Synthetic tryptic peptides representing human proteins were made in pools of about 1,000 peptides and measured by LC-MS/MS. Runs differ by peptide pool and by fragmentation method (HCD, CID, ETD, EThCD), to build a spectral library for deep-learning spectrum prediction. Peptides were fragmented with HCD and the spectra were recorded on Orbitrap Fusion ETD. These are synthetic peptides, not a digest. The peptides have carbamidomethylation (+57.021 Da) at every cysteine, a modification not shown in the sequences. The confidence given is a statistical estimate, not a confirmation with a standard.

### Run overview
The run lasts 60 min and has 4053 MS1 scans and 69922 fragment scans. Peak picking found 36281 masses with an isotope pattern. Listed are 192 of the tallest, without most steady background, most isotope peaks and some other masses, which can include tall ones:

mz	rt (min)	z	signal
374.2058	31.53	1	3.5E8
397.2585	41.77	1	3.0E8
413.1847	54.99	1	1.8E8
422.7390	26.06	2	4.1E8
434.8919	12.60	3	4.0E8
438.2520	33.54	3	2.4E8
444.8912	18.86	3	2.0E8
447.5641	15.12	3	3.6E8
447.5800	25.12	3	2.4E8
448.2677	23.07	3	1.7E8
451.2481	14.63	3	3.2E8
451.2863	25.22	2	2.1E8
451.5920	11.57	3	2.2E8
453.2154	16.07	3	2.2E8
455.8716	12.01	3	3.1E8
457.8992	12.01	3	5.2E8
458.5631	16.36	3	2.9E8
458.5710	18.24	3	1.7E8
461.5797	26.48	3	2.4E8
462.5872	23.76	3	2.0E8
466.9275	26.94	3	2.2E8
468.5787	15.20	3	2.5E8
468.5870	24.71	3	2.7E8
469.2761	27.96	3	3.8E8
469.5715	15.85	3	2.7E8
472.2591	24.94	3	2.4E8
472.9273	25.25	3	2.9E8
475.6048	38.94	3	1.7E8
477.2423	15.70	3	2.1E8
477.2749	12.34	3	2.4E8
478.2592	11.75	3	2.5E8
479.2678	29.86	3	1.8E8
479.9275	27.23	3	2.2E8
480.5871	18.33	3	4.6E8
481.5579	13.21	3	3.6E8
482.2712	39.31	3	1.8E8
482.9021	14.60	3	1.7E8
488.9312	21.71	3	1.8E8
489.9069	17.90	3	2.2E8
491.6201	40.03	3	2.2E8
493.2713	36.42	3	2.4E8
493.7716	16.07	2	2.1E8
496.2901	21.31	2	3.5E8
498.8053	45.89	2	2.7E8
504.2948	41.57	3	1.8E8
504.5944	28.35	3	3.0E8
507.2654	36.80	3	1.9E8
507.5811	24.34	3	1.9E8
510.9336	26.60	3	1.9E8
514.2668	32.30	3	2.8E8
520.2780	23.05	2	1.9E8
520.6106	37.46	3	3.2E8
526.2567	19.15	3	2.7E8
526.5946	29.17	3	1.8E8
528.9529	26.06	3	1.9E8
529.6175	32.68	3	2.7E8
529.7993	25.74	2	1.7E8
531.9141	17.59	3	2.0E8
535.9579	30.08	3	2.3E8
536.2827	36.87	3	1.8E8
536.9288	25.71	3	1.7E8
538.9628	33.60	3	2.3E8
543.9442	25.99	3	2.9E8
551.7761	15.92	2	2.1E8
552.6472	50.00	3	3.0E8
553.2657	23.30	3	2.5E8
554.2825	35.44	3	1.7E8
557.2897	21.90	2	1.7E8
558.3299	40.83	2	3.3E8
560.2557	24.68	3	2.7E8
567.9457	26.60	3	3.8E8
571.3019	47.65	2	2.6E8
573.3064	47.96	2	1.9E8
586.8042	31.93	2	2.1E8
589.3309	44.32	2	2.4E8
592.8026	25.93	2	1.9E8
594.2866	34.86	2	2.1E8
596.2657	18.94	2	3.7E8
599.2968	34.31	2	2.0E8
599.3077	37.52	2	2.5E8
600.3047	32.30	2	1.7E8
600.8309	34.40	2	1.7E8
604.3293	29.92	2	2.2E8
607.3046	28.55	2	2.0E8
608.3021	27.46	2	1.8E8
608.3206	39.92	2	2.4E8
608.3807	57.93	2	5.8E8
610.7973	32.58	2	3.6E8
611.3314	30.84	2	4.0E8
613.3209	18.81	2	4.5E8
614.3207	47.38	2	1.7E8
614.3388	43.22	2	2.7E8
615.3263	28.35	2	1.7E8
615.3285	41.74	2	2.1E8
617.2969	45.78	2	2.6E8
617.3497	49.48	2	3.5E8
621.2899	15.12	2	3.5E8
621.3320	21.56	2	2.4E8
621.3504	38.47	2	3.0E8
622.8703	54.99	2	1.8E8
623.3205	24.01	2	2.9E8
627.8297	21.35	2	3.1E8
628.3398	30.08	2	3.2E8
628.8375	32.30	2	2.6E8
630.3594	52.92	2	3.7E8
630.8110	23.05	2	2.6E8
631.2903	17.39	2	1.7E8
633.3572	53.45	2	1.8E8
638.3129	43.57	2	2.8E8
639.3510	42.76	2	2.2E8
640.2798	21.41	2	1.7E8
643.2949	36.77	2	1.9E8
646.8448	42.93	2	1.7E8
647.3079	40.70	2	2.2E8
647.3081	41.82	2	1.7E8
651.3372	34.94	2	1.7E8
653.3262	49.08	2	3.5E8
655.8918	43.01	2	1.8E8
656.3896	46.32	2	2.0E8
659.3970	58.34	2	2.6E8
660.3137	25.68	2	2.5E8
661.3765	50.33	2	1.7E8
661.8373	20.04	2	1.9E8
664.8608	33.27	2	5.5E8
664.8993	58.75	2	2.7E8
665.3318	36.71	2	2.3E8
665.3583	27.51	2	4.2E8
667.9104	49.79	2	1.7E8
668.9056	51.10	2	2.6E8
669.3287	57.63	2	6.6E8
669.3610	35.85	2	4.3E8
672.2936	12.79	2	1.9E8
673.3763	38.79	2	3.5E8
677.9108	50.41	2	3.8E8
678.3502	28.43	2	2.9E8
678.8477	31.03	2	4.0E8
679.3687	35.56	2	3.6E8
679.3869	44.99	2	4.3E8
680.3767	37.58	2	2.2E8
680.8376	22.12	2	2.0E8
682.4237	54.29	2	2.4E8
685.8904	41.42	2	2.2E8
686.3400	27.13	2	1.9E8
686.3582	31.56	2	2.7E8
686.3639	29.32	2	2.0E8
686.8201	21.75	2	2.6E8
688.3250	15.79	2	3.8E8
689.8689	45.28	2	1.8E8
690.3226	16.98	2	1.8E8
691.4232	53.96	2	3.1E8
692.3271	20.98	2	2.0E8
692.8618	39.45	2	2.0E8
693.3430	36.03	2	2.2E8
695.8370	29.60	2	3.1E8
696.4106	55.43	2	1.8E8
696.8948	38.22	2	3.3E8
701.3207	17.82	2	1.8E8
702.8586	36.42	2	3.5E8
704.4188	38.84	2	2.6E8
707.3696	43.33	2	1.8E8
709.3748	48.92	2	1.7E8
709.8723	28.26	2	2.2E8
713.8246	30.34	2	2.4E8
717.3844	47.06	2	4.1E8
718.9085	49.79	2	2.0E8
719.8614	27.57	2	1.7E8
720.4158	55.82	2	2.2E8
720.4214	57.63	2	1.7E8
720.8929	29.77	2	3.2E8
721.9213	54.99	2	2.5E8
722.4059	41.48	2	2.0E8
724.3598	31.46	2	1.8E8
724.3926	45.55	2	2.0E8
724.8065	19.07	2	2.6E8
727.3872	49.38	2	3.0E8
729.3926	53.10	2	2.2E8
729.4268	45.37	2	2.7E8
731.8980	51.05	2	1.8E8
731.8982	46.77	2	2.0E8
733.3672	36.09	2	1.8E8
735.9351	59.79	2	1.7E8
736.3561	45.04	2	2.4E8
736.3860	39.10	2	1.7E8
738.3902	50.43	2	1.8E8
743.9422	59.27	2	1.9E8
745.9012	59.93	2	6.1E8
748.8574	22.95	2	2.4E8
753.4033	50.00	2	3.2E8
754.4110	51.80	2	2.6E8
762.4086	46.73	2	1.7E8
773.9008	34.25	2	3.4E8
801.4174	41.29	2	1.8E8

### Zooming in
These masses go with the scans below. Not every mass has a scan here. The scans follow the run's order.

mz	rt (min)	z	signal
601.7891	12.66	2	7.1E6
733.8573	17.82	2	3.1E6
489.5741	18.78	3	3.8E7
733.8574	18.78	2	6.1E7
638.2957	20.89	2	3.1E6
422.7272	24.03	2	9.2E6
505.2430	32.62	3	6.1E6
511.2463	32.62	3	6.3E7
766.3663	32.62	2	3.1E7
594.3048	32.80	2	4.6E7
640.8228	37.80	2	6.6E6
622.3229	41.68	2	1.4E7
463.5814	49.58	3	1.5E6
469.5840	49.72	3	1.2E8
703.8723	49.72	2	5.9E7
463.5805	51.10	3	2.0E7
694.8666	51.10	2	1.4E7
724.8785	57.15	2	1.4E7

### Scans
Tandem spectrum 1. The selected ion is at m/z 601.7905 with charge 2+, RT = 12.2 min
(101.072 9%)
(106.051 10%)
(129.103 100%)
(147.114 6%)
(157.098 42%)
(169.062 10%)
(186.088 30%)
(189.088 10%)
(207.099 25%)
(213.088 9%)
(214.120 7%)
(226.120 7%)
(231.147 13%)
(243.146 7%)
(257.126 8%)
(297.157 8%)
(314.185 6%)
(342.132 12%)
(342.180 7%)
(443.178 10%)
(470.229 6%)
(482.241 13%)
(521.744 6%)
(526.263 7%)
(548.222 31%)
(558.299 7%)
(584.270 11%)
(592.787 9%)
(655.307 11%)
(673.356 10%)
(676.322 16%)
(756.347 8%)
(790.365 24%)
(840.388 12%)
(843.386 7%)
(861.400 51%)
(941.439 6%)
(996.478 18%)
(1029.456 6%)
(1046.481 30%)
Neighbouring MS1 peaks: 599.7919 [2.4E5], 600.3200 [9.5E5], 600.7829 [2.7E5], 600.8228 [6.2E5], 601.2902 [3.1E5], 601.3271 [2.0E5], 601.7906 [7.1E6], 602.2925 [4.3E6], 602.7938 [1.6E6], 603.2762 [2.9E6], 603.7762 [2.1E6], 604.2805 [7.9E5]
Marked peaks: 106.05 y(1), 207.10 y(2), 548.22 y(5), 676.32 y(6), 790.37 y(7), 861.40 y(8), 1046.48 y(10), 157.10 b(2), 214.12 b(3), 342.18 b(4), 996.48 b(10), 189.09 y(2)-H2O, 843.39 y(8)-H2O, 1029.46 y(10)-NH3, 129.10 a(2), 314.19 a(4), 592.79 precursor-H2O++, 186.09 GQ internal, 213.09 PD internal, 243.15 NK internal, 257.13 GQA internal, 342.13 PDE internal, 443.18 PDET internal, 470.23 KPDE internal, 101.07 immonium Q
Candidates, best first:
1. GVGQANKPDETS	very strong, 99%

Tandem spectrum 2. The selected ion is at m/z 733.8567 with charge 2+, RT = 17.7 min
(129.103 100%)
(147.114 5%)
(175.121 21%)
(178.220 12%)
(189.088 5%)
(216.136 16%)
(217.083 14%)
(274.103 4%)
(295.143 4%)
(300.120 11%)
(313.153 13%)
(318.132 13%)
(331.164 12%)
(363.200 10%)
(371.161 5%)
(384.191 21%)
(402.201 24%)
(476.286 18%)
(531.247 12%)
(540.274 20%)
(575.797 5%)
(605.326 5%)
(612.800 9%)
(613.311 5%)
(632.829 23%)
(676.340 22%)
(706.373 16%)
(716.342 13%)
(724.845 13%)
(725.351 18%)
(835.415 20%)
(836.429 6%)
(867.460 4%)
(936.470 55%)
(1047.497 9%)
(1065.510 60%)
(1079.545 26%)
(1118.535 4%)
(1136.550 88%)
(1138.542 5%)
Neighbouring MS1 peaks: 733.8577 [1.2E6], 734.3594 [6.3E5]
Marked peaks: 175.12 y(1), 363.20 y(3), 476.29 y(4), 605.33 y(5), 706.37 y(6), 835.42 y(7), 936.47 y(8), 1065.51 y(9), 1136.55 y(10), 632.83 y(11)++, 676.34 y(12)++, 331.16 b(3), 402.20 b(4), 531.25 b(5), 1047.50 y(9)-H2O, 1118.54 y(10)-H2O, 313.15 b(3)-H2O, 384.19 b(4)-H2O, 724.85 precursor-H2O++, 725.35 precursor-NH3++, 189.09 ST internal, 216.14 SK internal, 836.43 y(7) isotope
Candidates, best first:
1. DSKAETETEISTR	very strong, 99%

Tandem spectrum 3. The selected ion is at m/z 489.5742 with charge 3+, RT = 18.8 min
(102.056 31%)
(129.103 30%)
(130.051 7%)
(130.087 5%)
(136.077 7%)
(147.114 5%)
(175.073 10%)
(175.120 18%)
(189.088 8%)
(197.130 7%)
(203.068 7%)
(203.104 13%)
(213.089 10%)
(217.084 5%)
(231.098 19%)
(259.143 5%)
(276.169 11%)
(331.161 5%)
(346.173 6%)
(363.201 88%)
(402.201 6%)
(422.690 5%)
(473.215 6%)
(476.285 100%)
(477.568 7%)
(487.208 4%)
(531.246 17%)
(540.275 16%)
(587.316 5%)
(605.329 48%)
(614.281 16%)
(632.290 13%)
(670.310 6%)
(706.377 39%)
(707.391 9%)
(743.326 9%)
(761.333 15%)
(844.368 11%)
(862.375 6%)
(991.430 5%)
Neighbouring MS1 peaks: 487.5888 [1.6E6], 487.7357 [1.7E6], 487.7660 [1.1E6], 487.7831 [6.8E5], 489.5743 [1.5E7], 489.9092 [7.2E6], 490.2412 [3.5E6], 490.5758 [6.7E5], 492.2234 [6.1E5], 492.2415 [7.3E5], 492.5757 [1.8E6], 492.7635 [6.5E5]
The same neutral mass as scan 2, in a different charge state. Shared peaks include scan 2's b(3), b(4), b(5), y(1), y(3), y(4), y(5) and y(6).
Marked peaks: 175.12 y(1), 276.17 y(2), 363.20 y(3), 476.29 y(4), 605.33 y(5), 706.38 y(6), 203.07 b(2), 331.16 b(3), 402.20 b(4), 531.25 b(5), 632.29 b(6), 761.33 b(7), 862.38 b(8), 991.43 b(9), 259.14 y(2)-NH3, 346.17 y(3)-NH3, 587.32 y(5)-H2O, 614.28 b(6)-H2O, 743.33 b(7)-H2O, 844.37 b(8)-H2O, 422.69 b(8)-H2O++, 487.21 b(9)-H2O++, 175.07 a(2), 189.09 ST internal, 203.10 ET-CO internal, 213.09 ET-H2O internal, 231.10 ET internal, 102.06 immonium E, 707.39 y(6) isotope
Candidates, best first:
1. DSKAETETEISTR	very strong, 99%

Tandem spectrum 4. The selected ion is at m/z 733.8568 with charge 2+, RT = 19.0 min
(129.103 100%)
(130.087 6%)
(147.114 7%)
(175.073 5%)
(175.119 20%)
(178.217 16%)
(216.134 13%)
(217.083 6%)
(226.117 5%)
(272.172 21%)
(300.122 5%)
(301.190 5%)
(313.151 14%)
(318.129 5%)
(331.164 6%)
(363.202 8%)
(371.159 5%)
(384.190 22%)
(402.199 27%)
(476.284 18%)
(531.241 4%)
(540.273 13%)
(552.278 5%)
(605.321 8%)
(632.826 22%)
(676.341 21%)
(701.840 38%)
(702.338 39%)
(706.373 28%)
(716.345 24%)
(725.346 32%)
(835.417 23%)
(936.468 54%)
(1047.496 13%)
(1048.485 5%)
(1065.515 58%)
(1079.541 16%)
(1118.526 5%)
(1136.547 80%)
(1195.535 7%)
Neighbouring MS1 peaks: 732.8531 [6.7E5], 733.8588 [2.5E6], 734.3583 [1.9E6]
The same precursor as scan 2. Shared peaks include scan 2's y(5), y(6), y(7), y(8), y(9), y(10), y(11)++ and y(12)++.
Marked peaks: 175.12 y(1), 363.20 y(3), 476.28 y(4), 605.32 y(5), 706.37 y(6), 835.42 y(7), 936.47 y(8), 1065.52 y(9), 1136.55 y(10), 632.83 y(11)++, 676.34 y(12)++, 331.16 b(3), 402.20 b(4), 531.24 b(5), 1047.50 y(9)-H2O, 1048.49 y(9)-NH3, 1118.53 y(10)-H2O, 313.15 b(3)-H2O, 384.19 b(4)-H2O, 175.07 a(2), 725.35 precursor-NH3++, 216.13 SK internal
Candidates, best first:
1. DSKAETETEISTR	very strong, 99%

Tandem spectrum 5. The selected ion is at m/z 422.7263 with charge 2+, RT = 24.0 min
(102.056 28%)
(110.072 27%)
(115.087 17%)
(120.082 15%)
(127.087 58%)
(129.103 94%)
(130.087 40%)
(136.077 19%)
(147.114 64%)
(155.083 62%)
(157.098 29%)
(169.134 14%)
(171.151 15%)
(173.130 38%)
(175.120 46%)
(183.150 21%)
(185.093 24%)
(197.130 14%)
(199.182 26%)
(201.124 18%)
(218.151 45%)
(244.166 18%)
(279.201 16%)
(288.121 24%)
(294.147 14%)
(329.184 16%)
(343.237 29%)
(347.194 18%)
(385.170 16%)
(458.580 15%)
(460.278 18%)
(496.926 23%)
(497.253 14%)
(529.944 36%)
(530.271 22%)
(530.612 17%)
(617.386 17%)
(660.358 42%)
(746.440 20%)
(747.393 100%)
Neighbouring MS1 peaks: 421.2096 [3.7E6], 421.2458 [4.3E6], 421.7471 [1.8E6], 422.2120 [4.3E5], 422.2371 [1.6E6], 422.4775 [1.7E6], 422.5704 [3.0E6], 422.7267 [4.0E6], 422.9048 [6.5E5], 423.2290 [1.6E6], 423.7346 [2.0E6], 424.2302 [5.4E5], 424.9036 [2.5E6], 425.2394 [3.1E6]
Marked peaks: 147.11 y(1), 218.15 y(2), 347.19 y(3), 460.28 y(4), 660.36 y(6), 747.39 y(7), 185.09 b(2), 385.17 b(4), 129.10 y(1)-H2O, 130.09 y(1)-NH3, 201.12 y(2)-NH3, 329.18 y(3)-H2O, 157.10 a(2), 288.12 SAE internal, 102.06 immonium E
Candidates, best first:
1. PSAELEAK	very strong, 99%

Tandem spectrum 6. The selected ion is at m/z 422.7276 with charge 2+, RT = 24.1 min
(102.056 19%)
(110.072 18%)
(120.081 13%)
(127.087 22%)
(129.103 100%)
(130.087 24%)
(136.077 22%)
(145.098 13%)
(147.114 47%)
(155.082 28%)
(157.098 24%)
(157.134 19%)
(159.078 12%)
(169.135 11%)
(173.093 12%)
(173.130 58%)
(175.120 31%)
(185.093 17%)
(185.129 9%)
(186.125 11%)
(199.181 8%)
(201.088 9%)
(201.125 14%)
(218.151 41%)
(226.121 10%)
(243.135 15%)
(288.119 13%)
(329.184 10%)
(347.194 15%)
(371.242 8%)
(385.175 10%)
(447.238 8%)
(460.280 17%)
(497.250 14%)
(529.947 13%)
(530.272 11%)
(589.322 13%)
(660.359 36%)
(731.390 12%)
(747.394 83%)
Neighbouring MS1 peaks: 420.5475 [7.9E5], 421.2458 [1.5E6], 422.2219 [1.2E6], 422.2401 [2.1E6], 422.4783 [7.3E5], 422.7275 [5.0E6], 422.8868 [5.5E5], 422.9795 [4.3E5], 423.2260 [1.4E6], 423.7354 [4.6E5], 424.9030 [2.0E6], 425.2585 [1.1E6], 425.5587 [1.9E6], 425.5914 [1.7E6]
Same precursor as scan 5 and at about the same time. The peaks in common include scan 5's b(2), b(4), y(1), y(2), y(3), y(4), y(6) and y(7).
Marked peaks: 147.11 y(1), 218.15 y(2), 347.19 y(3), 460.28 y(4), 589.32 y(5), 660.36 y(6), 747.39 y(7), 185.09 b(2), 385.18 b(4), 129.10 y(1)-H2O, 130.09 y(1)-NH3, 201.13 y(2)-NH3, 329.18 y(3)-H2O, 157.10 a(2), 159.08 SA internal, 173.09 AE-CO internal, 201.09 AE internal, 243.14 EL internal, 288.12 SAE internal, 102.06 immonium E
Candidates, best first:
1. PSAELEAK	very strong, 99%

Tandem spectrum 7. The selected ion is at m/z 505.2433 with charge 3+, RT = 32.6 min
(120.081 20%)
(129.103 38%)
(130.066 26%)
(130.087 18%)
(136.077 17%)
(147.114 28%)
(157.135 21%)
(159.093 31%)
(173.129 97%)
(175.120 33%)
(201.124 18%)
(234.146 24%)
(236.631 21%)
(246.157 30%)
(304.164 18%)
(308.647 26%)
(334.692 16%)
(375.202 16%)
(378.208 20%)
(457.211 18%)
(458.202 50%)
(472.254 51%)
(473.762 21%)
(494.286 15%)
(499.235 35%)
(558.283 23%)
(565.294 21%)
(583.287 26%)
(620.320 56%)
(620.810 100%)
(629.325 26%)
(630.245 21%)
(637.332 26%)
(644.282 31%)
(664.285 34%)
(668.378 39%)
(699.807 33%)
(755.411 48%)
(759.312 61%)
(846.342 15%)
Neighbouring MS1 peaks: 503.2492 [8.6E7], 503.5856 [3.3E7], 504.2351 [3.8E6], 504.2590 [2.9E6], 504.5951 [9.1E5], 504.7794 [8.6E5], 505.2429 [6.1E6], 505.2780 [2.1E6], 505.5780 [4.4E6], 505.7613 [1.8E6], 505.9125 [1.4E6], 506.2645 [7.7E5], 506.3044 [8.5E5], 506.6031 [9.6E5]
Marked peaks: 175.12 y(1), 246.16 y(2), 375.20 y(3), 472.25 y(4), 236.63 y(4)++, 668.38 y(6), 334.69 y(6)++, 755.41 y(7), 378.21 y(7)++, 458.20 b(4), 644.28 b(5), 759.31 b(6), 846.34 b(7), 499.24 precursor-H2O+++, 159.09 immonium W
Candidates, best first:
1. DRGEWDSLT[Dehydrated]PEAR	strong, 85%
2. something unlisted	very weak, 15%

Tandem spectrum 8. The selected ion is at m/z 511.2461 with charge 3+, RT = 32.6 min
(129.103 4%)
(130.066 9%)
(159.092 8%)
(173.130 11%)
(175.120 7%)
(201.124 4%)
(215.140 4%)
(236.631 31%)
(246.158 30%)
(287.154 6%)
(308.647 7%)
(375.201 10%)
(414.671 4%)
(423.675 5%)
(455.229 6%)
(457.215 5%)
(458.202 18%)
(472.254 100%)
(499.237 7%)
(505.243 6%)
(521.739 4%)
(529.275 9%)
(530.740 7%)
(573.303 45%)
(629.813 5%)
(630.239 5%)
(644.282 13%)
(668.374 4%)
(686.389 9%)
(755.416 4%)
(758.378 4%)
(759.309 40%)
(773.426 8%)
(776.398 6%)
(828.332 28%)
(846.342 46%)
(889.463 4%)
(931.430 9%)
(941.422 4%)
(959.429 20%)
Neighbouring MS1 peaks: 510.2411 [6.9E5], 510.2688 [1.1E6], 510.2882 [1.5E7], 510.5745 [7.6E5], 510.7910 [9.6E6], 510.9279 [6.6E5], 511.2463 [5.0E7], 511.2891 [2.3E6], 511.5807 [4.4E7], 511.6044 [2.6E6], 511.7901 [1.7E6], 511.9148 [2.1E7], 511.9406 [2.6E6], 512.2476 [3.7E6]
Against scan 7, the neutral mass is about 18.01 Da heavier. Shared peaks include that scan's b(5), b(6), b(7), y(1), y(2), y(3), y(4) and y(4)++. Shifted by that mass: that scan's y(6) to 686.39, y(7) to 773.43.
Marked peaks: 175.12 y(1), 246.16 y(2), 375.20 y(3), 472.25 y(4), 236.63 y(4)++, 573.30 y(5), 287.15 y(5)++, 686.39 y(6), 773.43 y(7), 458.20 b(4), 644.28 b(5), 759.31 b(6), 846.34 b(7), 423.68 b(7)++, 959.43 b(8), 530.74 b(9)++, 455.23 y(4)-NH3, 668.37 y(6)-H2O, 755.42 y(7)-H2O, 828.33 b(7)-H2O, 414.67 b(7)-H2O++, 941.42 b(8)-H2O, 521.74 b(9)-H2O++, 931.43 a(8), 505.24 precursor-H2O+++, 173.13 SL-CO internal, 201.12 SL internal, 215.14 LT internal, 159.09 immonium W
Candidates, best first:
1. DRGEWDSLTPEAR	very strong, 99%

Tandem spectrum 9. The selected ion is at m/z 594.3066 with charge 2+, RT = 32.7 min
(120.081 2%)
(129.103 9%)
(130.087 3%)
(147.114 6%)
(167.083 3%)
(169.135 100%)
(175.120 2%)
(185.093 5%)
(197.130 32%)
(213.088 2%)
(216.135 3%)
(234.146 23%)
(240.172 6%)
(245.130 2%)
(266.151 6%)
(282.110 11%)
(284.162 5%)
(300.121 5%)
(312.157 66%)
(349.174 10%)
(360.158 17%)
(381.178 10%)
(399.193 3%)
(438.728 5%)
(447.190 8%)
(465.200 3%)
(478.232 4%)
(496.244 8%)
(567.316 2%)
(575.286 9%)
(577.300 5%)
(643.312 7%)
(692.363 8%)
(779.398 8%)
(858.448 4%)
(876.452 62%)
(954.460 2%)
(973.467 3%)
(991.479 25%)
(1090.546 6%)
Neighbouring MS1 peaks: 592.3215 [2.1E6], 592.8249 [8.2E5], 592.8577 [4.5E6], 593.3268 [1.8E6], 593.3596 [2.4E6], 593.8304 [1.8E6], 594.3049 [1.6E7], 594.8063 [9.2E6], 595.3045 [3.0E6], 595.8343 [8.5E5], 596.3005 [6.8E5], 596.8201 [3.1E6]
Marked peaks: 147.11 y(1), 234.15 y(2), 349.17 y(3), 779.40 y(7), 876.45 y(8), 438.73 y(8)++, 991.48 y(9), 1090.55 y(10), 197.13 b(2), 312.16 b(3), 496.24 b(5), 692.36 b(7), 954.46 b(9), 129.10 y(1)-H2O, 130.09 y(1)-NH3, 216.14 y(2)-H2O, 575.29 y(5)-H2O, 858.45 y(8)-H2O, 973.47 y(9)-H2O, 478.23 b(5)-H2O, 577.30 b(6)-H2O, 169.14 a(2), 284.16 a(3), 167.08 PS-H2O internal, 185.09 PS internal, 213.09 DP internal, 245.13 PF internal, 282.11 DPS-H2O internal, 300.12 DPS internal, 360.16 PFD internal, 399.19 VDPS internal, 447.19 PFDS internal, 643.31 PSVPFD internal, 120.08 immonium F
Candidates, best first:
1. PVDPSVPFDSK	very strong, 99%

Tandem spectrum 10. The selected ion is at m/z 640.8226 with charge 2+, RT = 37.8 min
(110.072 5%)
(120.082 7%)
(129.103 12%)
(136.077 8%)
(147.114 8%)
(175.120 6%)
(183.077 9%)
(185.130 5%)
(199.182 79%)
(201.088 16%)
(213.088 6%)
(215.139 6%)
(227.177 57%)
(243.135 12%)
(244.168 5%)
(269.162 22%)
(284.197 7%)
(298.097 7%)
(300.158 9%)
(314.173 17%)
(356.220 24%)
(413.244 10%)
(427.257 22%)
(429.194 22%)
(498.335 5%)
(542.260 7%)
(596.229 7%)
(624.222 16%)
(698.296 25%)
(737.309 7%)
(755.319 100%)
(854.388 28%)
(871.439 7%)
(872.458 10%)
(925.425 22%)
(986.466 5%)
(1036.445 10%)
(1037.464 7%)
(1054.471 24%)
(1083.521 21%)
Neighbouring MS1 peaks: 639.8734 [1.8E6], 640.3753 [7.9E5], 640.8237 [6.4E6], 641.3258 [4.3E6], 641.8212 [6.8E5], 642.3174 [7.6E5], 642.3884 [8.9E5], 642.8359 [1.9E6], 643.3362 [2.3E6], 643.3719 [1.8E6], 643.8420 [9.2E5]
Marked peaks: 269.16 y(2), 429.19 y(3), 698.30 y(6), 755.32 y(7), 854.39 y(8), 925.43 y(9), 1054.47 y(10), 227.18 b(2), 356.22 b(3), 427.26 b(4), 737.31 y(7)-H2O, 199.18 a(2), 183.08 EA-H2O internal, 201.09 EA internal, 213.09 PD internal, 215.14 LE-CO internal, 243.14 LE internal, 298.10 CH internal, 300.16 EAV internal, 314.17 LEA internal, 413.24 LEAV internal, 110.07 immonium H
Candidates, best first:
1. LLEAVGGPDCHL	very strong, 99%

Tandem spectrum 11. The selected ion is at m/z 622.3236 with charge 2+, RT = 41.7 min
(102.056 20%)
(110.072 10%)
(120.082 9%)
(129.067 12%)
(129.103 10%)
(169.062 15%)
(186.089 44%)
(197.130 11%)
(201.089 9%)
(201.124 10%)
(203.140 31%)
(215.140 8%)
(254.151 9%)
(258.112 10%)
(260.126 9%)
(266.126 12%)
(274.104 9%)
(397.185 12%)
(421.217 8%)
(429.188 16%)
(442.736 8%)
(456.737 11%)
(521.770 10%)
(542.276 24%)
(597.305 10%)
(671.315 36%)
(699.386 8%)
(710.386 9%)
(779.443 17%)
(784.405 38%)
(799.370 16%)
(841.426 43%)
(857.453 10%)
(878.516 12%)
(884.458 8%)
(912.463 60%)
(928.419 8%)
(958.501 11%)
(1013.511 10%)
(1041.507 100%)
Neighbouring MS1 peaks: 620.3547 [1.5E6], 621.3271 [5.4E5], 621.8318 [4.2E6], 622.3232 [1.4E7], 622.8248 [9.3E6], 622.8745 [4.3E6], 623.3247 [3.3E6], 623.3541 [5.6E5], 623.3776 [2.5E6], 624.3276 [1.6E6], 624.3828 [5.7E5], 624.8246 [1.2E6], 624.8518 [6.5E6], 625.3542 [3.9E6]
Marked peaks: 203.14 y(2), 129.07 b(2), 266.13 b(3), 429.19 b(4), 542.28 b(5), 671.32 b(6), 784.41 b(7), 841.43 b(8), 421.22 b(8)++, 912.46 b(9), 456.74 b(9)++, 1041.51 b(10), 884.46 a(9), 1013.51 a(10), 201.09 AE internal, 258.11 GAE internal, 102.06 immonium E, 110.07 immonium H
Candidates, best first:
1. AGHYLELGAEIA	very strong, 99%

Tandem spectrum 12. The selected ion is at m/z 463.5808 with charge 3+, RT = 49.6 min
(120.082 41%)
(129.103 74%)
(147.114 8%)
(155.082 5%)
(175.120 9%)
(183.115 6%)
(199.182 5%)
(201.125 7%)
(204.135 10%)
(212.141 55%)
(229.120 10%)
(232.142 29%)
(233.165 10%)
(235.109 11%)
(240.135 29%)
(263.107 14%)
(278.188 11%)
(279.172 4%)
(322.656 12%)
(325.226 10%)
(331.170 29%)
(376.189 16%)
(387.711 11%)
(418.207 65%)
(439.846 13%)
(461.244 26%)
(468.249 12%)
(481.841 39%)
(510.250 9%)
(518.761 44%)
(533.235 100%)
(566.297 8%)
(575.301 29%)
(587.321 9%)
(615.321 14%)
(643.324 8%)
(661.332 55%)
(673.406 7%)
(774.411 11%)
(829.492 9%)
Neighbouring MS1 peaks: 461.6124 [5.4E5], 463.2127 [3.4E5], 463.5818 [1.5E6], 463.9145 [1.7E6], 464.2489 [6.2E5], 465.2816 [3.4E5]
Marked peaks: 175.12 y(1), 232.14 y(2), 418.21 y(4), 533.24 y(5), 661.33 y(6), 331.17 y(6)++, 774.41 y(7), 387.71 y(7)++, 461.24 y(8)++, 518.76 y(9)++, 575.30 y(10)++, 240.14 b(3), 468.25 b(5), 615.32 b(6), 643.32 y(6)-H2O, 322.66 y(6)-NH3++, 510.25 y(9)-NH3++, 566.30 y(10)-H2O++, 212.14 a(3), 587.32 a(6), 183.12 S[Dehydrated]L internal, 201.13 LD-CO internal, 229.12 LD internal, 235.11 DF-CO internal, 263.11 DF internal, 376.19 LDF internal, 120.08 immonium F
Candidates, best first:
1. GS[Dehydrated]LLDFLKDGEGR	moderate, 80%
2. GSLLD[Dehydrated]FLKDGEGR	very weak, 5%
3. something unlisted	very weak, 15%
The fragments leave the site open.

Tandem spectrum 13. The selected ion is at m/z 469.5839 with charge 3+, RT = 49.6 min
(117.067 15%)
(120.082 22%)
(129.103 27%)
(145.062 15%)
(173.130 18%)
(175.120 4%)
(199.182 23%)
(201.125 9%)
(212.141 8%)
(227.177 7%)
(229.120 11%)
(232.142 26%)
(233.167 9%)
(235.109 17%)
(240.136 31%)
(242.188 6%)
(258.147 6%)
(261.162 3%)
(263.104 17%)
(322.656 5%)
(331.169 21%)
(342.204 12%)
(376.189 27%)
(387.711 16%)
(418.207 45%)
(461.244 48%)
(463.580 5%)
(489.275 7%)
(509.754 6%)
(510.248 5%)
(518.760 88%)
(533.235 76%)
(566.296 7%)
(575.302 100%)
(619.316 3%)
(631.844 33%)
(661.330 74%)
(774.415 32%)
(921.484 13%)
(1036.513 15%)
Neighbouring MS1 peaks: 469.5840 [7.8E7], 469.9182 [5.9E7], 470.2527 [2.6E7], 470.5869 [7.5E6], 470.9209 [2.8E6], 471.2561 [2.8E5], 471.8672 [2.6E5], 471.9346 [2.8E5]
Marked peaks: 175.12 y(1), 232.14 y(2), 418.21 y(4), 533.24 y(5), 661.33 y(6), 331.17 y(6)++, 774.42 y(7), 387.71 y(7)++, 921.48 y(8), 461.24 y(8)++, 1036.51 y(9), 518.76 y(9)++, 575.30 y(10)++, 631.84 y(11)++, 145.06 b(2), 258.15 b(3), 322.66 y(6)-NH3++, 509.75 y(9)-H2O++, 510.25 y(9)-NH3++, 566.30 y(10)-H2O++, 240.14 b(3)-H2O, 117.07 a(2), 463.58 precursor-H2O+++, 173.13 SL-CO internal, 199.18 LL-CO internal, 201.13 SL internal, 227.18 LL internal, 229.12 LD internal, 233.17 FL-CO internal, 235.11 DF-CO internal, 242.19 LK internal, 261.16 FL internal, 263.10 DF internal, 342.20 LLD internal, 376.19 LDF internal, 489.28 LLDF internal, 120.08 immonium F
Candidates, best first:
1. GSLLDFLKDGEGR	very strong, 99%

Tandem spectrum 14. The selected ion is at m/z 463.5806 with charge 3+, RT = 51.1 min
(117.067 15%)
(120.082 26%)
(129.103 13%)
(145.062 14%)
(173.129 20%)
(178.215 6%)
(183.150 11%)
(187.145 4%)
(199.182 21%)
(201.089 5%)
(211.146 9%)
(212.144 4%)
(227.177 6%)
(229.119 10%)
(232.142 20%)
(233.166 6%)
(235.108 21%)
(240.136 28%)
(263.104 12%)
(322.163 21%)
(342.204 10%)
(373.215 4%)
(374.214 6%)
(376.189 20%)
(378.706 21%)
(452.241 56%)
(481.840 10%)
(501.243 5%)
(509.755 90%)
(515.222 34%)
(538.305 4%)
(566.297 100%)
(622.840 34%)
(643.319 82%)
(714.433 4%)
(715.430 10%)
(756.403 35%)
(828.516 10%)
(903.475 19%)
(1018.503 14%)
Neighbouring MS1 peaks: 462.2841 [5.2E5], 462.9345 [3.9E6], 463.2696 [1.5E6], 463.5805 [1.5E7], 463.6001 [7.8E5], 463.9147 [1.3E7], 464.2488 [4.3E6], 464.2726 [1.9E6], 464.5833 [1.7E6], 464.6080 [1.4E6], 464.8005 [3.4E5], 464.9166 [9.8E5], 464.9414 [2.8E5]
Compared with scan 13, the neutral mass is about 18.01 Da lighter. Shared peaks include scan 13's b(2) and y(2). Moved by the same mass, divided by the ion's charge: that scan's y(5) to 515.22, y(6) to 643.32, y(6)++ to 322.16, y(7) to 756.40, y(7)++ to 378.71.
Marked peaks: 232.14 y(2), 515.22 y(5), 643.32 y(6), 322.16 y(6)++, 756.40 y(7), 378.71 y(7)++, 903.48 y(8), 452.24 y(8)++, 1018.50 y(9), 509.76 y(9)++, 566.30 y(10)++, 622.84 y(11)++, 145.06 b(2), 501.24 y(9)-NH3++, 240.14 b(3)-H2O, 117.07 a(2), 199.18 LL-CO internal, 227.18 LL internal, 229.12 LD internal, 235.11 DF-CO internal, 263.10 DF internal, 342.20 LLD internal, 376.19 LDF internal, 120.08 immonium F
Candidates, best first:
1. GSLLDFLKD[Dehydrated]GEGR	weak, 60%
2. GSLLDFLKDGE[Dehydrated]GR	very weak, 30%
The fragments leave the site open.

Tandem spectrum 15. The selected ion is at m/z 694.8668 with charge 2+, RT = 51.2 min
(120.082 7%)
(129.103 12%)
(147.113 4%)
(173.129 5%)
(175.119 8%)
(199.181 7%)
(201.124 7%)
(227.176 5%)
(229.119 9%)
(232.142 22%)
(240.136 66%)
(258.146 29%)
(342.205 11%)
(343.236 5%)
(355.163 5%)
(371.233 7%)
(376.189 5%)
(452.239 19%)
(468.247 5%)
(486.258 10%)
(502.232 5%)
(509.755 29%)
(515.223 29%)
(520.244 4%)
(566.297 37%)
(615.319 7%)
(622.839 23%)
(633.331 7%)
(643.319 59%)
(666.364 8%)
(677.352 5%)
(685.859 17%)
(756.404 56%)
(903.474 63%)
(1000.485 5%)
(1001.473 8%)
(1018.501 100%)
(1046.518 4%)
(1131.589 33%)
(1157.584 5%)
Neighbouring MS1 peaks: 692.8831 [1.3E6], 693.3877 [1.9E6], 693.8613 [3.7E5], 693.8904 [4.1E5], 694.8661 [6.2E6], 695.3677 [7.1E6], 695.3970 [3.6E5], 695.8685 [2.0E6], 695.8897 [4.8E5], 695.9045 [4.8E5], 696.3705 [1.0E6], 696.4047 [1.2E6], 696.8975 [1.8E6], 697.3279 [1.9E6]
Compared with scan 13, the neutral mass is about 18.01 Da lighter. Recurring here: scan 13's b(3), y(1) and y(2). Moved by the same mass, divided by the ion's charge: scan 13's y(5) to 515.22, y(6) to 643.32, y(7) to 756.40, y(8) to 903.47, y(8)++ to 452.24.
Marked peaks: 175.12 y(1), 232.14 y(2), 515.22 y(5), 643.32 y(6), 756.40 y(7), 903.47 y(8), 452.24 y(8)++, 1018.50 y(9), 509.76 y(9)++, 1131.59 y(10), 566.30 y(10)++, 622.84 y(11)++, 258.15 b(3), 371.23 b(4), 486.26 b(5), 633.33 b(6), 1157.58 b(11), 1000.49 y(9)-H2O, 1001.47 y(9)-NH3, 240.14 b(3)-H2O, 468.25 b(5)-H2O, 615.32 b(6)-H2O, 343.24 a(4), 685.86 precursor-H2O++, 173.13 SL-CO internal, 199.18 LL-CO internal, 201.12 SL internal, 227.18 LL internal, 229.12 LD internal, 342.21 LLD internal, 376.19 LDF internal, 120.08 immonium F
Candidates, best first:
1. GSLLDFLKD[Dehydrated]GEGR	weak, 55%
2. GSLLDFLKDGE[Dehydrated]GR	very weak, 30%
The fragments leave the site open.

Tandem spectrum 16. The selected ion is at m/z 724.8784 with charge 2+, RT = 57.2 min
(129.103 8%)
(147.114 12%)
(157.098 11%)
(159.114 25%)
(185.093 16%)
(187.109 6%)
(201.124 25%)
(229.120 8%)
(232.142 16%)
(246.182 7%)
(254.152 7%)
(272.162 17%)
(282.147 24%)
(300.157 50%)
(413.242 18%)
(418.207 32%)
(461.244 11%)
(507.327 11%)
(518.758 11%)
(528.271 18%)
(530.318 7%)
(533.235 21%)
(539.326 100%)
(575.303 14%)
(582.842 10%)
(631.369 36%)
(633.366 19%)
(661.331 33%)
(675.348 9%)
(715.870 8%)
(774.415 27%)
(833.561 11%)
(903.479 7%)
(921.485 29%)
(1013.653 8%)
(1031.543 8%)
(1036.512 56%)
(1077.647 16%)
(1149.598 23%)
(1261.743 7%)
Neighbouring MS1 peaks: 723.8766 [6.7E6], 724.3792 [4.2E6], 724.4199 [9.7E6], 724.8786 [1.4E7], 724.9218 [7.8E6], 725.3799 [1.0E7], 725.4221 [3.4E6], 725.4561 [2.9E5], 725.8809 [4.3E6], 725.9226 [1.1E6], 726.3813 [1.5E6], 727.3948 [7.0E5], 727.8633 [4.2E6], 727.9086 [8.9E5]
Relative to scan 13, the neutral mass is about 42.01 Da heavier. Shared peaks include that scan's y(5), y(6), y(7), y(8), y(8)++, y(9), y(9)++ and y(10)++. Moved by the same mass: that scan's b(3) to 300.16.
Marked peaks: 232.14 y(2), 418.21 y(4), 533.24 y(5), 661.33 y(6), 774.42 y(7), 921.49 y(8), 461.24 y(8)++, 1036.51 y(9), 518.76 y(9)++, 1149.60 y(10), 575.30 y(10)++, 300.16 b(3), 413.24 b(4), 528.27 b(5), 1031.54 b(9), 903.48 y(8)-H2O, 282.15 b(3)-H2O, 272.16 a(3), 715.87 precursor-H2O++, 201.12 SL internal, 229.12 LD internal
Candidates, best first:
1. [Acetyl]-GSLLDFLKDGEGR	strong, 85%
2. something unlisted	very weak, 15%

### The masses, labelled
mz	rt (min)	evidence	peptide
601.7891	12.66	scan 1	GVGQANKPDETS
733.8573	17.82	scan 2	DSKAETETEISTR
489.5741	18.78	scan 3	DSKAETETEISTR
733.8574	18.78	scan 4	DSKAETETEISTR
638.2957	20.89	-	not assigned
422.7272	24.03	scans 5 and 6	PSAELEAK
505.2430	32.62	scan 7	DRGEWDSLT[Dehydrated]PEAR
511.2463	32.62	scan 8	DRGEWDSLTPEAR
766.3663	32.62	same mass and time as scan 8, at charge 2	DRGEWDSLTPEAR
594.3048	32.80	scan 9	PVDPSVPFDSK
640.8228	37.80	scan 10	LLEAVGGPDCHL
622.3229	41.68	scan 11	AGHYLELGAEIA
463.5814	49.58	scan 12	GS[Dehydrated]LLDFLKDGEGR (site uncertain)
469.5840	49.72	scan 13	GSLLDFLKDGEGR
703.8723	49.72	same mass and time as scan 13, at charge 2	GSLLDFLKDGEGR
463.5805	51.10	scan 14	GSLLDFLKD[Dehydrated]GEGR (site uncertain)
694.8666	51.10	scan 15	GSLLDFLKD[Dehydrated]GEGR (site uncertain)
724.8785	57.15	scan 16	[Acetyl]-GSLLDFLKDGEGR